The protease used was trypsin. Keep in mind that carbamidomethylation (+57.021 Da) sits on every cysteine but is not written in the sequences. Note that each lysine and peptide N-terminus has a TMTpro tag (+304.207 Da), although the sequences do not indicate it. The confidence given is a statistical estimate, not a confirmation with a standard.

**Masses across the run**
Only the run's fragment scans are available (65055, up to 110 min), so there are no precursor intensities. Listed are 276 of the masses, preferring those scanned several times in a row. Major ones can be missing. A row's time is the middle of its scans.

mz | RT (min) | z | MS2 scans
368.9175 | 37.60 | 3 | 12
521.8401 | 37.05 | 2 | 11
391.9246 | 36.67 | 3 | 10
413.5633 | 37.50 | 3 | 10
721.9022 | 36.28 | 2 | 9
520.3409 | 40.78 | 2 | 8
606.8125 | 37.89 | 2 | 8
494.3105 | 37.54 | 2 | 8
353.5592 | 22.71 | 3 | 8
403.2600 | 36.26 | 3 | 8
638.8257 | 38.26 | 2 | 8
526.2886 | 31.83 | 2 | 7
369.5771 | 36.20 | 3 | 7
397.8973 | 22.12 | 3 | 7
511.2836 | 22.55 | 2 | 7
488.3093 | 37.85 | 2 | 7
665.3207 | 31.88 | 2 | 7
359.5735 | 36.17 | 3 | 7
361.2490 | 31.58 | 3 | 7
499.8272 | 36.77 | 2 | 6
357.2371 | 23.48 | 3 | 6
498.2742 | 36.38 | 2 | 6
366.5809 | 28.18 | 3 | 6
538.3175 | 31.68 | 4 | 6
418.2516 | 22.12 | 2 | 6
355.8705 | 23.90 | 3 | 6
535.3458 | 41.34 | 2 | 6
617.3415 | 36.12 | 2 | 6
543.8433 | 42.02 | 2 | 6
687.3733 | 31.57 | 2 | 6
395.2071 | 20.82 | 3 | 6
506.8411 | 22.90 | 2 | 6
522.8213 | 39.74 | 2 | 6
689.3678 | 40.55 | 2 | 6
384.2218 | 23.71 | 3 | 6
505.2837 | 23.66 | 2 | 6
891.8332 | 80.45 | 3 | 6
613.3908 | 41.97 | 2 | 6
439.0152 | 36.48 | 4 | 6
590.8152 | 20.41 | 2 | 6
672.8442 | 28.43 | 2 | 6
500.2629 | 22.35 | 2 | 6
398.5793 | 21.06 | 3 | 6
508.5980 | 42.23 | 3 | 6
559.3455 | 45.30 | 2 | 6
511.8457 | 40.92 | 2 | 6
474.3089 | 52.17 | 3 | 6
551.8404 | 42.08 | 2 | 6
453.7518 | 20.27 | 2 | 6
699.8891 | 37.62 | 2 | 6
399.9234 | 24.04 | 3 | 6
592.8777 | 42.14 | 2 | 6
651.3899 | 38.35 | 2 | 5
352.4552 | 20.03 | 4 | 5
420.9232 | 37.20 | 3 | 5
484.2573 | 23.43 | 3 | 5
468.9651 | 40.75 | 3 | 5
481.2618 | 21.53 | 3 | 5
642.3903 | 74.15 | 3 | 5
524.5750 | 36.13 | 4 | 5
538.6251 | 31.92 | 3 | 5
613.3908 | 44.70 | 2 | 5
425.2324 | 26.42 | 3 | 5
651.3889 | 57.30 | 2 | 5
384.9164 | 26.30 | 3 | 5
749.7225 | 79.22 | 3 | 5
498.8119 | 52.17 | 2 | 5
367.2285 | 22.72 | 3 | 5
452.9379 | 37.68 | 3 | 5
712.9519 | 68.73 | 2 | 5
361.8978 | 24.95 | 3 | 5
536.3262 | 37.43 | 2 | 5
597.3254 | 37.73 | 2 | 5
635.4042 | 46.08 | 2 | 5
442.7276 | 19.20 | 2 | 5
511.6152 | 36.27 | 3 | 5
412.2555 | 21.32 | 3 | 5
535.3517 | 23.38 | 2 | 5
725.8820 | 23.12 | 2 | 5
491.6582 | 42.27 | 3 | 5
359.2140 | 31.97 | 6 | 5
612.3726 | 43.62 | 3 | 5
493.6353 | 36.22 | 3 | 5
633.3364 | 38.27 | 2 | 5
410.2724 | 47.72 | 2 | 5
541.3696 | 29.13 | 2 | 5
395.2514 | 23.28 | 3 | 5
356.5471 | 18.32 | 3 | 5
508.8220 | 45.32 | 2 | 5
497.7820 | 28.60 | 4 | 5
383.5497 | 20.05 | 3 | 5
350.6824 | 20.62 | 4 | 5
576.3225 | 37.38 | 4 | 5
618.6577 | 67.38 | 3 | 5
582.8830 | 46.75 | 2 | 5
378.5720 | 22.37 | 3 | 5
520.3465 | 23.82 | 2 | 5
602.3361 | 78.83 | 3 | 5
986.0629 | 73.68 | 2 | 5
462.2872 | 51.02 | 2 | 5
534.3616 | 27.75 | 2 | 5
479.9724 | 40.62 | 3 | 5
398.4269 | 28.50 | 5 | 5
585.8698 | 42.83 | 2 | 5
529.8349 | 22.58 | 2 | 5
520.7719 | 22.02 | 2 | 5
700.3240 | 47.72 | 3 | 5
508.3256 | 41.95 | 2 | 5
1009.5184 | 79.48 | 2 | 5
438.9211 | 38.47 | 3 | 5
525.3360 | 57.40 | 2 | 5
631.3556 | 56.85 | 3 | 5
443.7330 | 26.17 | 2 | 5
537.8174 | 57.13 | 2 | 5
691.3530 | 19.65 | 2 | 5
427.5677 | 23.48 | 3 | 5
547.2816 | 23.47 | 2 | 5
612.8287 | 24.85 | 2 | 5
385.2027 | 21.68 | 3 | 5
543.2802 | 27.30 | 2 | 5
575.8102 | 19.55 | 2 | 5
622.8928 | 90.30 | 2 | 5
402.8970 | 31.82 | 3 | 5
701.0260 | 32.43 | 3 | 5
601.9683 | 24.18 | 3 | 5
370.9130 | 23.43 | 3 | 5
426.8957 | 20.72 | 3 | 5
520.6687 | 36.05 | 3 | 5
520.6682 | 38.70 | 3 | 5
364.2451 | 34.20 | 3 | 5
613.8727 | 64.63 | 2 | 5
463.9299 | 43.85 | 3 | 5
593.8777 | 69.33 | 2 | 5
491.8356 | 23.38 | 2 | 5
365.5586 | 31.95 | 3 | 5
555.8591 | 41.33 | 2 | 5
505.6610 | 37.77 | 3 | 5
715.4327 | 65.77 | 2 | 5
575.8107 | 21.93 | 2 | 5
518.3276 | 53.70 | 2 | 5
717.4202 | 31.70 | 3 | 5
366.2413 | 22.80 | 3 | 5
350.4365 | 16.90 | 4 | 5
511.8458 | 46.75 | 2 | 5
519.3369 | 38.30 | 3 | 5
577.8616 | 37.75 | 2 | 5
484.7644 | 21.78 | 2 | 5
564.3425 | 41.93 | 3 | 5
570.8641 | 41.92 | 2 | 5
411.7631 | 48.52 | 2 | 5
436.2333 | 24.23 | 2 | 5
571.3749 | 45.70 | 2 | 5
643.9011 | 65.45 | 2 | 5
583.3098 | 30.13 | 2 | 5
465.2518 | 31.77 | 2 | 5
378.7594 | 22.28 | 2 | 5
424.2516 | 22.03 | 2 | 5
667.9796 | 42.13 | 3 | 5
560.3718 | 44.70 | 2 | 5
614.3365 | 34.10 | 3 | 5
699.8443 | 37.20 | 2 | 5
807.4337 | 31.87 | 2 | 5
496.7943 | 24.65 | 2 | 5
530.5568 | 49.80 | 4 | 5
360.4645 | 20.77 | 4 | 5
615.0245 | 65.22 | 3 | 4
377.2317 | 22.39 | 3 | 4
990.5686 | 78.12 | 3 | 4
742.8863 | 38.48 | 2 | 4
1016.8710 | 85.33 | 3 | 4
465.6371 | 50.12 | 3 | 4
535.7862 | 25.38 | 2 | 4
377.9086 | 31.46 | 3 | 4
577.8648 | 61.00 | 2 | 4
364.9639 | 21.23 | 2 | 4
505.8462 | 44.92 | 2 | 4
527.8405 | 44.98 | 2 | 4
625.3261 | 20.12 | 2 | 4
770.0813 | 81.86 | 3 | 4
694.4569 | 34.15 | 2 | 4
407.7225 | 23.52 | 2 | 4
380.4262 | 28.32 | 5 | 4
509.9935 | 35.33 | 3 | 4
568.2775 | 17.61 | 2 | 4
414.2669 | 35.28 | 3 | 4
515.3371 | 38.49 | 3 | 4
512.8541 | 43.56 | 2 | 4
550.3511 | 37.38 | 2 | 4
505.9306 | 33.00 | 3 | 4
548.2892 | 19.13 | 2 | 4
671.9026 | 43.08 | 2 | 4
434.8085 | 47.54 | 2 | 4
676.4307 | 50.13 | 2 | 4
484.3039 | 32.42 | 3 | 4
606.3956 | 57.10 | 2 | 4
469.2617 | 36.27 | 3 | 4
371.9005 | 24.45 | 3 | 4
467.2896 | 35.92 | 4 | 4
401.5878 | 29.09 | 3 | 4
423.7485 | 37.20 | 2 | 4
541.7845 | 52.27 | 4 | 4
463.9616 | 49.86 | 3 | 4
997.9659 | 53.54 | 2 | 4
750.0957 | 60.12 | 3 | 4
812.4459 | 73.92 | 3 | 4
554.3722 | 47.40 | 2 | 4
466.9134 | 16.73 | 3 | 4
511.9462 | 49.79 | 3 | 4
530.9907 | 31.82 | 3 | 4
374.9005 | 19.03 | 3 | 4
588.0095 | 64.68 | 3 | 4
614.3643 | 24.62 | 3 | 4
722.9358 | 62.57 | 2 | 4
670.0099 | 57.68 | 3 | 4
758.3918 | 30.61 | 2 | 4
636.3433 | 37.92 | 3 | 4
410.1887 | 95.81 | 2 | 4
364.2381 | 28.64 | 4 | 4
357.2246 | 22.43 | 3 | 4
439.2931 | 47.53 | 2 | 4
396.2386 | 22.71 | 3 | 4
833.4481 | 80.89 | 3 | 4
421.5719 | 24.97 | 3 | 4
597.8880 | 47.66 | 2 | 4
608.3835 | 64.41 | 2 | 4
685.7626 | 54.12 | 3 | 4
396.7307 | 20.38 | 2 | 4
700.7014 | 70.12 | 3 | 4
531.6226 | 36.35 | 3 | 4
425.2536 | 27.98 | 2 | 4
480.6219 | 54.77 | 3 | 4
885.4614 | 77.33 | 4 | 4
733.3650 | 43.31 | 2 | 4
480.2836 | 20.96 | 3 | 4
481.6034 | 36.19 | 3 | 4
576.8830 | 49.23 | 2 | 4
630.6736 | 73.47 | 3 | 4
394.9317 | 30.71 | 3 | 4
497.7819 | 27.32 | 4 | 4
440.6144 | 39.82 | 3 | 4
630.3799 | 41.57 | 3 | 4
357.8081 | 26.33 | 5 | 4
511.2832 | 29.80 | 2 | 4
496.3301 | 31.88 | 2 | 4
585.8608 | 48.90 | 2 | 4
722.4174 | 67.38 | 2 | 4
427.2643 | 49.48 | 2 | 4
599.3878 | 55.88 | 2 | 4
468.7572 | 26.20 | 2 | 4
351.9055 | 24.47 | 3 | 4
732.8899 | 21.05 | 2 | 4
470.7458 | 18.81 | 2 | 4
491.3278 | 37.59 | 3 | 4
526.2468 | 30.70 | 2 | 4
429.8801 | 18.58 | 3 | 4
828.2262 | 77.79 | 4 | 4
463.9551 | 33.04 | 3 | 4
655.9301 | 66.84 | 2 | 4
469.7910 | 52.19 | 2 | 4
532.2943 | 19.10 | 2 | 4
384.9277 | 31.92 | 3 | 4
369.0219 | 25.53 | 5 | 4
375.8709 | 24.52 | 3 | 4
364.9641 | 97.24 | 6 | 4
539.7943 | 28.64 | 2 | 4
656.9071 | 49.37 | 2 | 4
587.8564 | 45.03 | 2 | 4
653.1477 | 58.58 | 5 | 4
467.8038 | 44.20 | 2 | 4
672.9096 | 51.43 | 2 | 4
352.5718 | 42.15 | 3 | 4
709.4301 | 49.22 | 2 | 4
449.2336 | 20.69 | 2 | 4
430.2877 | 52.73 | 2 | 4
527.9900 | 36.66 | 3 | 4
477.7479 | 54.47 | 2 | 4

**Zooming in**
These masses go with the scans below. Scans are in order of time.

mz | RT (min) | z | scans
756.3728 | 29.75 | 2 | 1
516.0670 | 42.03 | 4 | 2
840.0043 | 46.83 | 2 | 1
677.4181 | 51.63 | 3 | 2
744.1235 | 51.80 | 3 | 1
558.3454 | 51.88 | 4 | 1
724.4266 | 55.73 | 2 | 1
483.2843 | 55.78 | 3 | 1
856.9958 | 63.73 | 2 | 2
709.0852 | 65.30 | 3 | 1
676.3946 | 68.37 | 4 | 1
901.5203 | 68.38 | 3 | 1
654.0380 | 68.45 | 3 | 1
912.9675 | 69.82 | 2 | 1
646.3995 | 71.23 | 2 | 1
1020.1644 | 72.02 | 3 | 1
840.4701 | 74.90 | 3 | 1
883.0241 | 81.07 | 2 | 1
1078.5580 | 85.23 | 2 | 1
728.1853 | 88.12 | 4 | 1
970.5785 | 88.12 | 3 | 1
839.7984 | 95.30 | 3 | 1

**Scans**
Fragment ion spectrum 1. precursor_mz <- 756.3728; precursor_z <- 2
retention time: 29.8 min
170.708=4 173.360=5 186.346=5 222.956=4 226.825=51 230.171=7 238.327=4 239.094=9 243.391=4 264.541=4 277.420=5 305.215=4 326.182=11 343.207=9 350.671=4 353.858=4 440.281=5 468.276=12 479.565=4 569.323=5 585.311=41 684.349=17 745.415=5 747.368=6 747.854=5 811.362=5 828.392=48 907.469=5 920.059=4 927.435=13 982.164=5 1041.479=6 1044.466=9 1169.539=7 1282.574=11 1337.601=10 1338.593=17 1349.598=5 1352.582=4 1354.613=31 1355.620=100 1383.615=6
Identified fragments:
  828.392 y7
  585.311 y5
  684.349 b3
  927.435 b5
  468.276 b1
  326.182 y3-NH3
  1044.466 y9
  343.207 y3
  1169.539 b7
  1041.479 b6
  747.368 precursor-H2O 2+
  747.854 precursor-NH3 2+
  440.281 a1
  811.362 y7-NH3
  569.323 b2
  350.671 y6 2+
  305.215 intact tag
Proposed peptides: {"YTDQDNQPAR": "99%"}

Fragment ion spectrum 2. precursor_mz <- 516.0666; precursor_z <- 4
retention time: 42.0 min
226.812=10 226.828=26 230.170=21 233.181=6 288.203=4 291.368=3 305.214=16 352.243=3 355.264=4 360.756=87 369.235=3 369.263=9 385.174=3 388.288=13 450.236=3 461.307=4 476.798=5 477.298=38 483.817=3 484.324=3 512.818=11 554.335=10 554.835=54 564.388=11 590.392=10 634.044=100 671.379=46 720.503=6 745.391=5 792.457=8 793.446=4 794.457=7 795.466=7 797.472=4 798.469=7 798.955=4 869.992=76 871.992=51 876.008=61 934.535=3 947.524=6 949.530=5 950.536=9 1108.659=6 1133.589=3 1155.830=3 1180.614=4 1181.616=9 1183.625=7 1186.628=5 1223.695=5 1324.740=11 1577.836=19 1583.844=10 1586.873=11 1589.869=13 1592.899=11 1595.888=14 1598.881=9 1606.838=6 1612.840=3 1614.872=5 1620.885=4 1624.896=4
Identified fragments:
  360.756 y3 2+
  554.835 y7 2+
  671.379 b7 2+
  477.298 b3 2+
  305.214 intact tag
  512.818 b4 2+
  1324.740 y9
  554.335 b5-H2O 2+
  590.392 y2-NH3
  369.263 b1 2+
  1108.659 y7
  720.503 y3
  1223.695 y8
  352.243 y3-NH3 2+
Proposed peptides: {"KTDATTDLKR": "99%"}

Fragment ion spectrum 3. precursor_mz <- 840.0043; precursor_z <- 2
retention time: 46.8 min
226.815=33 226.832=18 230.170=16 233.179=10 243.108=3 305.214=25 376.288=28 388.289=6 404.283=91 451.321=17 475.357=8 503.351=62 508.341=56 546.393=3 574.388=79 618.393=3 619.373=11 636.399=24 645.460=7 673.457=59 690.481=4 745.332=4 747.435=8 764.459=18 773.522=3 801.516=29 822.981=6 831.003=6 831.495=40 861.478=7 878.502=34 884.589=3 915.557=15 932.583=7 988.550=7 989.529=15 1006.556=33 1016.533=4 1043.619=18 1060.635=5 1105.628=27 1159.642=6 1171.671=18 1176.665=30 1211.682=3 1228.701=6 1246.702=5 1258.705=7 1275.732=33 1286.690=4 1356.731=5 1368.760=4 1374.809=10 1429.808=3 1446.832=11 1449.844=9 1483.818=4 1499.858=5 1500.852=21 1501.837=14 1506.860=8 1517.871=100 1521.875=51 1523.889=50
Identified fragments:
  404.283 b1
  574.388 b3
  503.351 b2
  673.457 b4
  508.341 y2
  831.495 precursor-NH3 2+
  878.502 y5
  1006.556 y6
  1275.732 y9
  1176.665 y8
  801.516 b5
  376.288 a1
  1105.628 y7
  305.214 intact tag
  636.399 y3
  764.459 y4
  1171.671 b8
  1043.619 b7
  451.321 y1
  915.557 b6
  989.529 y6-NH3
  619.373 y3-NH3
  747.435 y4-NH3
  475.357 a2
  645.460 a4
  861.478 y5-NH3
  1258.705 y9-NH3
  1159.642 y8-NH3
  831.003 precursor-H2O 2+
  1228.701 b9
  773.522 a5
  243.108 int QN
  618.393 y3-H2O
  546.393 a3
Proposed peptides: {"VVAVQNQQGK": "99%"}

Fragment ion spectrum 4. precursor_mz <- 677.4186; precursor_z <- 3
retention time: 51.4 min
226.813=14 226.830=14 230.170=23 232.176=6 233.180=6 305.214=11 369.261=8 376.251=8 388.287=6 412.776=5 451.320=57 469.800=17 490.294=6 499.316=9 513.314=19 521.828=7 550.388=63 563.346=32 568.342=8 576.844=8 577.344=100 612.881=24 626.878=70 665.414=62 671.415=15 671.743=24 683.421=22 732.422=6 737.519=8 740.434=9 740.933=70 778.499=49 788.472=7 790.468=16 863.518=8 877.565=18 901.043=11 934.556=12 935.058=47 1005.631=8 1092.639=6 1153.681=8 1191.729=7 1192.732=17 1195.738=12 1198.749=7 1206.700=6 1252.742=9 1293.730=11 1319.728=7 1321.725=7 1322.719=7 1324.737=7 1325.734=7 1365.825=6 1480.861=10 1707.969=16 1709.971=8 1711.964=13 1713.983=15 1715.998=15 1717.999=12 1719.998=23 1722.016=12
Identified fragments:
  577.344 b5 2+
  740.933 b8 2+
  626.878 b6 2+
  550.388 y2
  665.414 y3
  451.320 y1
  778.499 y4
  671.743 precursor-NH3 3+
  683.421 b7 2+
  513.314 b4 2+
  877.565 y5
  469.800 b3 2+
  790.468 b9 2+
  671.415 precursor-H2O 3+
  305.214 intact tag
  1293.730 y9
  1480.861 b8
  1252.742 b6
  369.261 b1 2+
  568.342 b5-H2O 2+
  1005.631 y6
  1153.681 b5
  737.519 b1
  1206.700 y8
  1365.825 b7
  732.422 b8-NH3 2+
  412.776 b2 2+
Proposed peptides: {"KSNSQVIDVK": "99%"}

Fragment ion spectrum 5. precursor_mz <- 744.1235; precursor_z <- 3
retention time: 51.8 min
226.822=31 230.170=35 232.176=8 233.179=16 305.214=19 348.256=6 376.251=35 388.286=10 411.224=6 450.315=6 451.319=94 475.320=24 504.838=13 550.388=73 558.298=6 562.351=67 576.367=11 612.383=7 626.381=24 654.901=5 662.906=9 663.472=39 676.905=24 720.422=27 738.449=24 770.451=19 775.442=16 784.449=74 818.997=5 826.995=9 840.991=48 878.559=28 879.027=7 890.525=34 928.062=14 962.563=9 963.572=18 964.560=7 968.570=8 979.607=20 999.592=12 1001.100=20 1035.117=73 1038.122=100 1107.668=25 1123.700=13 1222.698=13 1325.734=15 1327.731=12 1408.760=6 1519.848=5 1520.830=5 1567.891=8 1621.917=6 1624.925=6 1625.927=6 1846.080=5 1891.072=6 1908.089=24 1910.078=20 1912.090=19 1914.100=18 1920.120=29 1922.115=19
Identified fragments:
  451.319 y1
  784.449 b9 2+
  550.388 y2
  562.351 b5 2+
  840.991 b10 2+
  663.472 y3
  376.251 b1
  890.525 b11 2+
  878.559 y5
  720.422 b8 2+
  1107.668 y7
  626.381 b6 2+
  676.905 b7 2+
  475.320 b2
  738.449 precursor-NH3 3+
  979.607 y6
  305.214 intact tag
  775.442 b9-H2O 2+
  928.062 y11 2+
  504.838 b4 2+
  1222.698 y8
  1123.700 b5
  576.367 b3
  1567.891 b9
  348.256 a1
  818.997 y9-H2O 2+
Proposed peptides: {"AVTKDQTSQIVK": "99%"}

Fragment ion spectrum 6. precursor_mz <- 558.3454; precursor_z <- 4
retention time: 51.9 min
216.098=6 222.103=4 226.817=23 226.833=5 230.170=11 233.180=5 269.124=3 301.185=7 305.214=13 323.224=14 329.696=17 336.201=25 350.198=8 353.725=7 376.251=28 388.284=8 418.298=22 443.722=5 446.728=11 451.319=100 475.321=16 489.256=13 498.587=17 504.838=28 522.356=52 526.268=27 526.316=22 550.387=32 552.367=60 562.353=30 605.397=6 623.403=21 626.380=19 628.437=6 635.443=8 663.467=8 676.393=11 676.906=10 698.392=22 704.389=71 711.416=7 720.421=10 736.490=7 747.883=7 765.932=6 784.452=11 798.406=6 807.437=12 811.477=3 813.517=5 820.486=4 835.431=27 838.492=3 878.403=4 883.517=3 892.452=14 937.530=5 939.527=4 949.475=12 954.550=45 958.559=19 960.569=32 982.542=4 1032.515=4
The same neutral mass as scan 5, in a different charge state and at about the same time. Shared peaks include that scan's b5 2+, b6 2+, b7 2+, b8 2+, b9 2+, y1, y2 and y3.
Identified fragments:
  451.319 y1
  550.387 y2
  562.353 b5 2+
  504.838 b4 2+
  376.251 b1
  626.380 b6 2+
  475.321 b2
  305.214 intact tag
  784.452 b9 2+
  676.393 int KDQ
  720.421 b8 2+
  676.906 b7 2+
  663.467 y3
  711.416 b8-H2O 2+
Proposed peptides: {"AVTKDQTSQIVK": "99%"}

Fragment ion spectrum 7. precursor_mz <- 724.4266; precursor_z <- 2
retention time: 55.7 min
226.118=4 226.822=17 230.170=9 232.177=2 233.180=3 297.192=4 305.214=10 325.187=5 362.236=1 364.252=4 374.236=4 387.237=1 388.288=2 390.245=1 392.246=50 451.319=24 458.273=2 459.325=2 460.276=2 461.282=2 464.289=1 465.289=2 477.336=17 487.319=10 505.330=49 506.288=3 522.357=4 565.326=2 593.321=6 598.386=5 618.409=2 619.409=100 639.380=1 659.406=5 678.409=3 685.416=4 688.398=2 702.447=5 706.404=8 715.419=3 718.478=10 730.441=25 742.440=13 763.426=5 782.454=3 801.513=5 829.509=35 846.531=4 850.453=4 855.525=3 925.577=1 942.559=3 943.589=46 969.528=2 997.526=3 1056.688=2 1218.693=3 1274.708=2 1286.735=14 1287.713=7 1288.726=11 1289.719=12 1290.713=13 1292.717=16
Identified fragments:
  392.246 b1
  451.319 y1
  742.440 y4
  305.214 intact tag
  706.404 b4
  593.321 b3
  763.426 b5
  598.386 y2
  364.252 a1
  850.453 b6
  685.416 y3
  506.288 b2
  942.559 y6
  715.419 precursor-H2O 2+
  678.409 a4
  997.526 b7
  855.525 y5
  565.326 a3
  688.398 b4-H2O
  969.528 a7
Proposed peptides: {"SNSIGSFK": "99%"}
Likely interfering peptide: SIPGAVPAK/2 at m/z 724.46, with b2 505.330, y2 522.357, y3 619.409, b4 659.406, y4 718.478, b5 730.441, b6 829.509, y6 846.531, y7 943.589

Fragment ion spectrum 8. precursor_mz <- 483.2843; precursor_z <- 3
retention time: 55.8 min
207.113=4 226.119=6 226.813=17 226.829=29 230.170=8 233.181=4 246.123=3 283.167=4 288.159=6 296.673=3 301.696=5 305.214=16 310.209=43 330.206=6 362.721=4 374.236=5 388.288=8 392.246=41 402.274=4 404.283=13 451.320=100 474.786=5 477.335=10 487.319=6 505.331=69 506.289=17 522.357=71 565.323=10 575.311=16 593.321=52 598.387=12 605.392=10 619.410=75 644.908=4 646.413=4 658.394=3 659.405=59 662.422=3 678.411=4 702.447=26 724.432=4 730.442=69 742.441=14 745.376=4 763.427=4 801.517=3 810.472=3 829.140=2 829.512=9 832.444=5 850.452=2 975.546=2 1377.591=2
Same neutral mass as scan 7, in a different charge state and at about the same time. Recurring here: that scan's b1, b2, b3, b5, b6, y1, y2 and y4.
Identified fragments:
  451.320 y1
  593.321 b3
  392.246 b1
  506.289 b2
  575.311 b3-H2O
  305.214 intact tag
  742.441 y4
  598.387 y2
  565.323 a3
  832.444 b6-H2O
  763.427 b5
  724.432 y4-H2O
  362.721 y4-H2O 2+
  850.452 b6
Proposed peptides: {"SNSIGSFK": "99%"}
Likely interfering peptide: SIPGAVPAK/3 at m/z 483.31, with b2 505.331, y2 522.357, y3 619.410, b4 659.405, b5 730.442, b6 829.512

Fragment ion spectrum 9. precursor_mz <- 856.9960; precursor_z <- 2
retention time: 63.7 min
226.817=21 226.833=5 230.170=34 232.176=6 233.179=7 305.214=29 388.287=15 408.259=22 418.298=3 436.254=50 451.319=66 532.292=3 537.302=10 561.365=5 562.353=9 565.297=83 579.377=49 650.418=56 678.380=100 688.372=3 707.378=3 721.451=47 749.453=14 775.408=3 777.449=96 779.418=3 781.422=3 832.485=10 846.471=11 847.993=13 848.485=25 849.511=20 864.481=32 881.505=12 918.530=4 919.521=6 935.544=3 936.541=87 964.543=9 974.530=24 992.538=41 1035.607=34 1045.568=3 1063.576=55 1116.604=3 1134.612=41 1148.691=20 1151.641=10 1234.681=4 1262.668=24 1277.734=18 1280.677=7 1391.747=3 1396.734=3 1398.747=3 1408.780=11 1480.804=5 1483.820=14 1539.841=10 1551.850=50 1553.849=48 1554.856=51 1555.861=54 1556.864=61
Identified fragments:
  678.380 b3
  777.449 b4
  936.541 y6
  565.297 b2
  451.319 y1
  650.418 y3
  1063.576 b7
  436.254 b1
  579.377 y2
  721.451 y4
  992.538 b6
  1134.612 b8
  1035.607 y7
  864.481 b5
  305.214 intact tag
  848.485 precursor-NH3 2+
  974.530 b6-H2O
  1262.668 b9
  408.259 a1
  849.511 y5
  1148.691 y8
  1277.734 y9
  749.453 a4
  847.993 precursor-H2O 2+
  846.471 b5-H2O
  832.485 y5-NH3
  537.302 a2
  562.353 y2-NH3
  964.543 a6
  919.521 y6-NH3
  561.365 y2-H2O
  918.530 y6-H2O
  1234.681 a9
  1116.604 b8-H2O
  1045.568 b7-H2O
Proposed peptides: {"MELVSQAAQK": "99%"}

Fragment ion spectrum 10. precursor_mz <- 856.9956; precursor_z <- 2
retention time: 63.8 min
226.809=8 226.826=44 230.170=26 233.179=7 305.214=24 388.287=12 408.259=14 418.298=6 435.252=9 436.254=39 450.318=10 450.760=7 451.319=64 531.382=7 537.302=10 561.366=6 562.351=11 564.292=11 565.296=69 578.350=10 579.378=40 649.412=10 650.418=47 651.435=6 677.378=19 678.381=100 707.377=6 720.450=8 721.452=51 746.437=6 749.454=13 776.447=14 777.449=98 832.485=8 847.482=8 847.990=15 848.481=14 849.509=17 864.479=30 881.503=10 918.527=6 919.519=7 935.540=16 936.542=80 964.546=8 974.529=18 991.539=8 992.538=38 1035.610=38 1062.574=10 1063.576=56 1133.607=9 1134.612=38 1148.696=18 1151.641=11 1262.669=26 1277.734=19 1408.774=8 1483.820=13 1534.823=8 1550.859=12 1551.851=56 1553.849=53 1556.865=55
The same precursor as scan 9 and at about the same time. Recurring here: scan 9's y2, y3, y4, y5, y6, y7, y8 and y9.
Identified fragments:
  678.381 b3
  777.449 b4
  936.542 y6
  565.296 b2
  451.319 y1
  1063.576 b7
  721.452 y4
  650.418 y3
  579.378 y2
  436.254 b1
  992.538 b6
  1035.610 y7
  1134.612 b8
  864.479 b5
  1262.669 b9
  305.214 intact tag
  1277.734 y9
  974.529 b6-H2O
  1148.696 y8
  849.509 y5
  847.990 precursor-H2O 2+
  408.259 a1
  848.481 precursor-NH3 2+
  749.454 a4
  562.351 y2-NH3
  537.302 a2
  832.485 y5-NH3
  964.546 a6
  919.519 y6-NH3
  918.527 y6-H2O
  561.366 y2-H2O
Proposed peptides: {"MELVSQAAQK": "99%"}

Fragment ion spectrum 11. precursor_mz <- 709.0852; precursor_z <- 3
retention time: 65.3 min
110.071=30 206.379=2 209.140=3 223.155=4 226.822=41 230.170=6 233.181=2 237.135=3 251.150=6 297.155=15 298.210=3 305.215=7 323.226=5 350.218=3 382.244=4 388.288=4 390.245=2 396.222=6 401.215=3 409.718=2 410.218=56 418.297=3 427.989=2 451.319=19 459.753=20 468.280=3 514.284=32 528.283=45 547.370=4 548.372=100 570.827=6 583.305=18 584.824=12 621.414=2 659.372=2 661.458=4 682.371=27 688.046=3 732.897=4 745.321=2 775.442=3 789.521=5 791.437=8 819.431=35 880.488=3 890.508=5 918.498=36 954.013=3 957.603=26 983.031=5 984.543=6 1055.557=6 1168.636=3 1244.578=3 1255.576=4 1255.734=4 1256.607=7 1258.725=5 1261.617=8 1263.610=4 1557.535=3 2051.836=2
Identified fragments:
  548.372 y2
  410.218 b4 2+
  528.283 b6 2+
  918.498 b5
  819.431 b4
  110.071 imm H
  682.371 b3
  957.603 y7
  459.753 b5 2+
  451.319 y1
  583.305 b2
  297.155 int PAGA
  584.824 b7 2+
  791.437 a4
  305.215 intact tag
  251.150 int HL
  1055.557 b6
  789.521 y5
  890.508 a5
  661.458 y3
  732.897 b11 2+
  223.155 int HL-CO
  1168.636 b7
  350.218 int VHL
  209.140 int VH-CO
  237.135 int VH
  401.215 b4-H2O 2+
  468.280 b1
Proposed peptides: {"YDVHVHLPAGAIPK": "99%"}

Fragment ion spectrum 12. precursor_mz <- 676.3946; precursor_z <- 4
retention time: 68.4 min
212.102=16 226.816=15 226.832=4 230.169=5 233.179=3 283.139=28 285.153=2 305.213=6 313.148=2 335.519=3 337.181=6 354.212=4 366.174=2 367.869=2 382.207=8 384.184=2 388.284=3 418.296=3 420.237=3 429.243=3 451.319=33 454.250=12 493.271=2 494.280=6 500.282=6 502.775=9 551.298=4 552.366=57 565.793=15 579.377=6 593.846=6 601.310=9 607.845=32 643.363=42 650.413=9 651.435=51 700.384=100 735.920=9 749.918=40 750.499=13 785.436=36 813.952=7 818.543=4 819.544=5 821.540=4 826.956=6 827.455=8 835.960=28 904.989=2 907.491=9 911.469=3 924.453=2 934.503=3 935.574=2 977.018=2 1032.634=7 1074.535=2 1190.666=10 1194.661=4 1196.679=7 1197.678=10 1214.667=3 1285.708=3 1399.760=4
Identified fragments:
  700.384 b10 2+
  552.366 y2
  651.435 y3
  643.363 b9 2+
  749.918 b11 2+
  785.436 b12 2+
  451.319 y1
  607.845 b8 2+
  283.139 int PNA
  835.960 b13 2+
  212.102 int PN
  750.499 y4
  454.250 b5 2+
  1197.678 b8-H2O isotope
  907.491 b5
  502.775 b6 2+
  382.207 int PNAV
  827.455 b13-NH3 2+
  1032.634 y7
  1196.679 b8-H2O
  826.956 b13-H2O 2+
  305.213 intact tag
  1399.760 b10
  551.298 b7 2+
  821.540 y5
  1285.708 b9
  285.153 int ANV
  384.184 int ATPN
  313.148 int TPN
  977.018 b16 2+
  935.574 y6
Proposed peptides: {"RPDYAPPLANVATPNAVVTK": "99%"}

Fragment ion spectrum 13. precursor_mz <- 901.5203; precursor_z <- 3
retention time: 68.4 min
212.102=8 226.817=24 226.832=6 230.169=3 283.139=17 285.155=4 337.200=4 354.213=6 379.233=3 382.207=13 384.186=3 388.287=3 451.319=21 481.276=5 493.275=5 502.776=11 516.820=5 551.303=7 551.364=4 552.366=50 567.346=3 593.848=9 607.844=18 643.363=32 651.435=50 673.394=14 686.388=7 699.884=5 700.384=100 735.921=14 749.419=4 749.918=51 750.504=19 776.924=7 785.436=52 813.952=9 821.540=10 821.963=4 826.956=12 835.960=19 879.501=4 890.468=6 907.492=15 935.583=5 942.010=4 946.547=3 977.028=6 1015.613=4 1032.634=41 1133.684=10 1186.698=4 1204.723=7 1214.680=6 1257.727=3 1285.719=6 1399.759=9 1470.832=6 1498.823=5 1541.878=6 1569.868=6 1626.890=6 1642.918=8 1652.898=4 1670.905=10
The same neutral mass as scan 12, at another charge and at about the same time. The peaks in common include that scan's b16 2+, y1, y2, y3, y4, y5, y6 and y7.
Identified fragments:
  700.384 b10 2+
  785.436 b12 2+
  749.918 b11 2+
  651.435 y3
  552.366 y2
  1032.634 y7
  643.363 b9 2+
  451.319 y1
  750.504 y4
  835.960 b13 2+
  607.844 b8 2+
  283.139 int PNA
  907.492 b5
  673.394 b3
  382.207 int PNAV
  826.956 b13-H2O 2+
  502.776 b6 2+
  1670.905 b13
  1133.684 y8
  821.540 y5
  1399.759 b10
  1642.918 a13
  212.102 int PN
  551.303 b7 2+
  1204.723 y9
  776.924 b12-NH3 2+
  1285.719 b9
  1541.878 a12
  890.468 b5-NH3
  1569.868 b12
  977.028 b16 2+
  1214.680 b8
  1470.832 a11
  516.820 y7 2+
  493.275 int PPLAN
  935.583 y6
  1498.823 b11
  481.276 int PNAVV
  337.200 b3 2+
  1652.898 b13-H2O
  285.155 int ANV
  1015.613 y7-NH3
  879.501 a5
  1186.698 y9-H2O
  1257.727 a9
  567.346 y8 2+
  379.233 int APPL
  384.186 int ATPN
Proposed peptides: {"RPDYAPPLANVATPNAVVTK": "99%"}

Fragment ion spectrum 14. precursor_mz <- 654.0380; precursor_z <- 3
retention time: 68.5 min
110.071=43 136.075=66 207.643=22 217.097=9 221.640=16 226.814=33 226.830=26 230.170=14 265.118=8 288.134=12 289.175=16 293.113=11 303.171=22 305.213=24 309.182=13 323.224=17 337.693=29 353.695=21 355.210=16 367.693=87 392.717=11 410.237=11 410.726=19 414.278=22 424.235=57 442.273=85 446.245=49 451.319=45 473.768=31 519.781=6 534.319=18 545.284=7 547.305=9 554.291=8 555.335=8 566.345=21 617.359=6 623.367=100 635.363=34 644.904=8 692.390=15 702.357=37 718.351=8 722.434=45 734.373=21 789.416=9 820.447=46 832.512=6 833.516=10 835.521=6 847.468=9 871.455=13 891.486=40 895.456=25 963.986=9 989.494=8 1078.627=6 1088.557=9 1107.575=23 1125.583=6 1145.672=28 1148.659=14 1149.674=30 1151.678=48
Identified fragments:
  623.367 y3
  820.447 b6
  722.434 y4
  451.319 y1
  891.486 b7
  635.363 b4
  305.213 intact tag
  1107.575 b9-H2O
  566.345 y2
  534.319 b3
  692.390 b5
  617.359 b4-H2O
  835.521 y5
  1125.583 b9
Proposed peptides: {"AGTTGQAFSLVGDK": "99%"}

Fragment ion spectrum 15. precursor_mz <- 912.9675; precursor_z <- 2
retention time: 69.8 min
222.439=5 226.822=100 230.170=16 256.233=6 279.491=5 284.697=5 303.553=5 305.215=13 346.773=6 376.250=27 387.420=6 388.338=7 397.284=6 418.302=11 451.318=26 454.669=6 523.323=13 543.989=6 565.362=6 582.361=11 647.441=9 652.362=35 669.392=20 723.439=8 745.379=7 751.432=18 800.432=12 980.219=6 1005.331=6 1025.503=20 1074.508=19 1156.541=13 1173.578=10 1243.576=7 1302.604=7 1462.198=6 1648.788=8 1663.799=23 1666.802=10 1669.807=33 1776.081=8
Identified fragments:
  652.362 b3
  376.250 b1
  451.318 y1
  669.392 y3
  1025.503 b6
  1074.508 y6
  751.432 b4
  1156.541 b7
  523.323 b2
  305.215 intact tag
  800.432 y4
  582.361 y2
  1173.578 y7
  723.439 a4
  1243.576 b8
  1302.604 y8
Proposed peptides: {"AFEVCNMSMK": "99%"}

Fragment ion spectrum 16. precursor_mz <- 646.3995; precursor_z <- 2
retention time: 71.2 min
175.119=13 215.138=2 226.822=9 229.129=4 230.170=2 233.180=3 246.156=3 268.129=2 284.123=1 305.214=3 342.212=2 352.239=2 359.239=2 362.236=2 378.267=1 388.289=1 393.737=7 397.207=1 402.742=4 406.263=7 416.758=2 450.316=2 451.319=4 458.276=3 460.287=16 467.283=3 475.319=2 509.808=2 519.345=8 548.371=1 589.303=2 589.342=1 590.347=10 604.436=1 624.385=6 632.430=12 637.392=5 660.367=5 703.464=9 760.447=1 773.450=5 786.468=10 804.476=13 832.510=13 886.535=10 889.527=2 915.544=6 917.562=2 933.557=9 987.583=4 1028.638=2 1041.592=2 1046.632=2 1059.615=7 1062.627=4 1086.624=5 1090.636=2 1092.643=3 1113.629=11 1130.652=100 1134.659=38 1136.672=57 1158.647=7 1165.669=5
Identified fragments:
  460.287 y4
  175.119 y1
  832.510 b5
  632.430 b3
  886.535 y8
  933.557 b6
  703.464 b4
  519.345 b2
  406.263 b1
  915.544 b6-H2O
  637.392 precursor-H2O 2+
  773.450 y7
  660.367 y6
  229.129 y2-NH3
  305.214 intact tag
  246.156 y2
  1028.638 b7-H2O
  1046.632 b7
  359.239 y3
  342.212 y3-NH3
  604.436 a3
  378.267 a1
Proposed peptides: {"TLLAETLAR": "99%"}

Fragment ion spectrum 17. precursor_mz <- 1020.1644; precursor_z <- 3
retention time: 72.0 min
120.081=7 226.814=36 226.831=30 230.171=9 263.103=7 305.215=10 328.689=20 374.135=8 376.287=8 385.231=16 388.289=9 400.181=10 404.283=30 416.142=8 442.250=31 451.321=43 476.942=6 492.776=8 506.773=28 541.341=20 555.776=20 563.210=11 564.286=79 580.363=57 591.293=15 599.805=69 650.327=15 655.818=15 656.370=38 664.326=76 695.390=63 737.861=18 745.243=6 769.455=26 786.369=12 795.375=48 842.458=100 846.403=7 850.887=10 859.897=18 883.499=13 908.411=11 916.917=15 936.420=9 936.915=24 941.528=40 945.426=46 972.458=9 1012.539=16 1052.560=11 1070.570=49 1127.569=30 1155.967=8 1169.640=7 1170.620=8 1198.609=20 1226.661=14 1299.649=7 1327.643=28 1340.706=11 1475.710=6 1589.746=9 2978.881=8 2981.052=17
Identified fragments:
  842.458 y4
  564.286 b7 2+
  664.326 b9 2+
  599.805 b8 2+
  695.390 y3
  580.363 y2
  1070.570 y6
  795.375 b11 2+
  945.426 b14 2+
  451.321 y1
  941.528 y5
  656.370 b3
  442.250 b5 2+
  404.283 b1
  1127.569 b7
  1327.643 b9
  506.773 b6 2+
  769.455 b4
  936.915 b14-NH3 2+
  328.689 b3 2+
  541.341 b2
  1198.609 b8
  555.776 b7-NH3 2+
  859.897 b12 2+
  737.861 b10 2+
  1012.539 b6
  385.231 b4 2+
  916.917 b13 2+
  655.818 b9-NH3 2+
  591.293 b8-NH3 2+
  1226.661 y8
  883.499 b5
  786.369 b11-H2O 2+
  1340.706 y9
  908.411 b13-NH3 2+
  1052.560 y6-H2O
  400.181 int ENGV
  850.887 b12-H2O 2+
  305.215 intact tag
  936.420 b14-H2O 2+
  1589.746 b11
  376.287 a1
  416.142 int DENG
  1169.640 y7
  263.103 int FD
  120.081 imm F
  1299.649 a9
Proposed peptides: {"VHDLNEDAEFDENGVEVFDEK": "99%"}

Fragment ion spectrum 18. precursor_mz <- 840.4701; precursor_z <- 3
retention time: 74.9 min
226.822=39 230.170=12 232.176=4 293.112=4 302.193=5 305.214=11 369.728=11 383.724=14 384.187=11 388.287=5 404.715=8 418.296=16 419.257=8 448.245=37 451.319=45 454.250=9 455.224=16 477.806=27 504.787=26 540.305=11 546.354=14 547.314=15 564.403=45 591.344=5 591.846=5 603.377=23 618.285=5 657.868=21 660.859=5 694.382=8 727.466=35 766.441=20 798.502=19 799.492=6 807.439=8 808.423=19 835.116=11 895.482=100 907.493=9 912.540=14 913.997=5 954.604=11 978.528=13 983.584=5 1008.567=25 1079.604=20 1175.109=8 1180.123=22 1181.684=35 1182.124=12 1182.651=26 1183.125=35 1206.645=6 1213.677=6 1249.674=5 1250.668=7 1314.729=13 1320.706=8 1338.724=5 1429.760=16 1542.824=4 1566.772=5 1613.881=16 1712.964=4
Identified fragments:
  895.482 b5
  451.319 y1
  564.403 y2
  1181.684 y8
  727.466 y3
  1008.567 b6
  603.377 b3
  766.441 b4
  1079.604 b7
  798.502 y4
  418.296 b1
  455.224 int PTANA
  912.540 y5
  546.354 b2
  978.528 y16-H2O 2+
  384.187 int PTAN
  305.214 intact tag
  1320.706 b10-H2O
  1250.668 b9-NH3
  983.584 y6
  1338.724 b10
  1249.674 b9-H2O
  591.846 y8 2+ isotope
  591.344 y8 2+
  618.285 int PTANAY
  293.112 int YE
Proposed peptides: {"IQGYEIASTAPTANAYLK": "99%"}

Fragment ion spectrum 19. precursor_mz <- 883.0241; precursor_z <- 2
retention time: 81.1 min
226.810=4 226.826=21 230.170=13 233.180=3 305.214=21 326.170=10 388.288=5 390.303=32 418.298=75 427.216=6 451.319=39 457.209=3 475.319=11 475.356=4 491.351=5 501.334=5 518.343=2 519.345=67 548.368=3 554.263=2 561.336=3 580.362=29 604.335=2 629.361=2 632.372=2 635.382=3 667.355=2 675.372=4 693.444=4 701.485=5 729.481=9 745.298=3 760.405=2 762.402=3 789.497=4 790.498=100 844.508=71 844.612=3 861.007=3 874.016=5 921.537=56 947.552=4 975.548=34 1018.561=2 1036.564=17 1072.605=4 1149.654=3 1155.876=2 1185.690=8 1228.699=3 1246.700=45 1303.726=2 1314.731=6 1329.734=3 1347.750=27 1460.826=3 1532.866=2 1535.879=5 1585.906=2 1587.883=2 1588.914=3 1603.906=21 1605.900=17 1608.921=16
Identified fragments:
  790.498 y4
  418.298 b1
  844.508 b5
  519.345 b2
  921.537 y5
  1246.700 y8
  451.319 y1
  975.548 b6
  390.303 a1
  580.362 y2
  1347.750 y9
  305.214 intact tag
  1036.564 y6
  326.170 int PLD
  729.481 b4
  1185.690 b8
  1314.731 b9
  427.216 int TPLD
  874.016 precursor-H2O 2+
  501.334 b2-H2O
  701.485 a4
  491.351 a2
  693.444 y3
  1072.605 b7
  947.552 a6
  457.209 int PLDM
  1329.734 y9-H2O
  1228.699 y8-H2O
  1149.654 y7
  1018.561 y6-H2O
  554.263 int PLDMP
Proposed peptides: {"ITPLDMPIEK": "65%", "LTPLDMPIEK": "35%"}

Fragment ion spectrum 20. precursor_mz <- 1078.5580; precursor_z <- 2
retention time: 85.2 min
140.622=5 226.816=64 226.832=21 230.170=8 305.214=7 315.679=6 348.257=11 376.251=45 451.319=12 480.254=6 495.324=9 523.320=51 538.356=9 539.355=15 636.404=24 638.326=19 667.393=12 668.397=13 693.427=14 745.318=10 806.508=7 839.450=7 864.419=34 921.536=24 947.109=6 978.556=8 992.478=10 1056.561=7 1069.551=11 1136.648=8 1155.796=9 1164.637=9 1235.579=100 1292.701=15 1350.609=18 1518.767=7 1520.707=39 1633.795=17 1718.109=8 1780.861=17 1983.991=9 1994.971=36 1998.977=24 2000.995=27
Identified fragments:
  1235.579 y11
  523.320 b2
  376.251 b1
  1520.707 y14
  864.419 y8
  921.536 b6
  636.404 b3
  638.326 y6
  1350.609 y12
  1780.861 y16
  1633.795 y15
  1292.701 b9
  693.427 b4
  348.257 a1
  1069.551 precursor-H2O 2+
  992.478 y9
  495.324 a2
  1164.637 b8
  1136.648 a8
  978.556 b7
  305.214 intact tag
  806.508 b5
  480.254 y4
Proposed peptides: {"AFIGIDGWQPETGFTGR": "99%"}

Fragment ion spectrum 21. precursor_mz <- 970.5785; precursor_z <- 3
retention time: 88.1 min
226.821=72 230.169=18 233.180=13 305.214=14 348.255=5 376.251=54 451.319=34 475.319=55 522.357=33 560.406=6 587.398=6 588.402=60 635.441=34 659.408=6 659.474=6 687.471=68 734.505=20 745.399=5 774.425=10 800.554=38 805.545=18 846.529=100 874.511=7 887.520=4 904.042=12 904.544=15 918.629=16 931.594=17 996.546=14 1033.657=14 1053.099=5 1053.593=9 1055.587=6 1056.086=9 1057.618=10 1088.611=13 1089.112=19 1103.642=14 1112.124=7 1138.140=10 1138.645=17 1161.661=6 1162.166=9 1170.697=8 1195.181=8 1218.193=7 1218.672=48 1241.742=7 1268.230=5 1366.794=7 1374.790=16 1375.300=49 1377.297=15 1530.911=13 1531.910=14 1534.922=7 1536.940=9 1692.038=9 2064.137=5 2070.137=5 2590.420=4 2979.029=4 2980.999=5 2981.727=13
Identified fragments:
  846.529 y10 2+
  687.471 b4
  588.402 b3
  475.319 b2
  376.251 b1
  1218.672 b9
  800.554 b5
  451.319 y1
  635.441 y3
  522.357 y2
  734.505 y4
  1089.112 b15 2+ isotope
  805.545 y5
  931.594 b6
  1138.645 b16 2+ isotope
  918.629 y6
  904.544 y11 2+ isotope
  1103.642 b8
  996.546 b13 2+
  305.214 intact tag
  1033.657 y7
  1088.611 b15 2+
  904.042 y11 2+
  774.425 int DPKE
  1138.140 b16 2+
  1053.593 b14 2+ isotope
  1692.038 y10
  1162.166 y16 2+ isotope
  1056.086 y14 2+ isotope
  1112.124 y15 2+
  1218.193 y17 2+
  874.511 b11 2+
  560.406 a3
  659.474 a4
  1161.661 y16 2+
  1055.587 y14 2+
  348.255 a1
  1053.099 b14 2+
Proposed peptides: {"AVIVIMGDDPKEDLAVLAK": "99%"}

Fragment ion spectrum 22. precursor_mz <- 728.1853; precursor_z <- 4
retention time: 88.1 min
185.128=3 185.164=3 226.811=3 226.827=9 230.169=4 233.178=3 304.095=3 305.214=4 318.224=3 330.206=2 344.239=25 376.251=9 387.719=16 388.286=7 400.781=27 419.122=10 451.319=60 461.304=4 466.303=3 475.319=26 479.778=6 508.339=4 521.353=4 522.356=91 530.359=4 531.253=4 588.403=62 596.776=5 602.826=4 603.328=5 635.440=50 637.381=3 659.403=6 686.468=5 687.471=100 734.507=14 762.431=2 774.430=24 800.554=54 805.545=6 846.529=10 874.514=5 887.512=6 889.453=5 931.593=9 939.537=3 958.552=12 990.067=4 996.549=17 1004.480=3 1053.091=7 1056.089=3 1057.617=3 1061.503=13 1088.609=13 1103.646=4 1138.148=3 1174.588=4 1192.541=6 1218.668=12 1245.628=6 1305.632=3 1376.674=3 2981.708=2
The same neutral mass as scan 21, in a different charge state and at about the same time. Recurring here: scan 21's b15 2+, b16 2+, y1, y2, y3, y4, y5 and y10 2+.
Identified fragments:
  687.471 b4
  522.356 y2
  588.403 b3
  451.319 y1
  800.554 b5
  635.440 y3
  475.319 b2
  774.430 int DPKE
  996.549 b13 2+
  734.507 y4
  1088.609 b15 2+
  1218.668 b9
  958.552 int PKEDLA
  846.529 y10 2+
  419.122 int MGDD
  931.593 b6
  376.251 b1
  1053.091 b14 2+
  887.512 int PKEDL
  805.545 y5
  659.403 int PKE
  874.514 b11 2+
  305.214 intact tag
  1103.646 b8
  530.359 int PK
  990.067 y13 2+
  304.095 int MGD
  1138.148 b16 2+
  318.224 y3 2+
  185.128 int LA
Proposed peptides: {"AVIVIMGDDPKEDLAVLAK": "99%"}

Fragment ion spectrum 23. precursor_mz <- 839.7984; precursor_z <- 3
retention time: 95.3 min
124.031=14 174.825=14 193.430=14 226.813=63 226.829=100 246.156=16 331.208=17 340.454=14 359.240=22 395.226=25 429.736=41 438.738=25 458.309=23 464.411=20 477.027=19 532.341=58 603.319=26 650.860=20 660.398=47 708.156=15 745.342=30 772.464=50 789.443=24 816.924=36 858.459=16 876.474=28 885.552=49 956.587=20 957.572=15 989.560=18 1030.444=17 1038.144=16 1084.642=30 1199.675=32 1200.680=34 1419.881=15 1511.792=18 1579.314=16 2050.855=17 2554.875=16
Identified fragments:
  532.341 b3
  772.464 y7
  885.552 y8
  660.398 b4
  1200.680 y11 isotope
  1199.675 y11
  1084.642 y10
  876.474 b6
  789.443 b5
  458.309 y4
  359.240 y3
  956.587 y9
  989.560 b7
  1511.792 y14-NH3
  858.459 b6-H2O
  246.156 y2
Proposed peptides: {"AGVQESLDTLDQAISQVVLAR": "99%"}

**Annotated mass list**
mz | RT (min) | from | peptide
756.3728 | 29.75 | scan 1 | YTDQDNQPAR
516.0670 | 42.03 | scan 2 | KTDATTDLKR
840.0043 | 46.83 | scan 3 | VVAVQNQQGK
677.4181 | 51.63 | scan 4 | KSNSQVIDVK
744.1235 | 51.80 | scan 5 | AVTKDQTSQIVK
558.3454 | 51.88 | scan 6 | AVTKDQTSQIVK
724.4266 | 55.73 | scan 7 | SNSIGSFK
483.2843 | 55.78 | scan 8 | SNSIGSFK
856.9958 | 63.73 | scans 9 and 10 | MELVSQAAQK
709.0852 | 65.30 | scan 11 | YDVHVHLPAGAIPK
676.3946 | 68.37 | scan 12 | RPDYAPPLANVATPNAVVTK
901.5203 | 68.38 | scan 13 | RPDYAPPLANVATPNAVVTK
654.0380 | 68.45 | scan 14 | AGTTGQAFSLVGDK
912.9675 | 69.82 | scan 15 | AFEVCNMSMK
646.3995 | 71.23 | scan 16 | TLLAETLAR
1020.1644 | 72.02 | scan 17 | VHDLNEDAEFDENGVEVFDEK
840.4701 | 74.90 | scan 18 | IQGYEIASTAPTANAYLK
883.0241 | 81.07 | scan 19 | ITPLDMPIEK (I or L uncertain)
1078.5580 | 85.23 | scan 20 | AFIGIDGWQPETGFTGR
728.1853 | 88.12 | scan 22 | AVIVIMGDDPKEDLAVLAK
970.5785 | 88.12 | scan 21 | AVIVIMGDDPKEDLAVLAK
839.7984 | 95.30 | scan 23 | AGVQESLDTLDQAISQVVLAR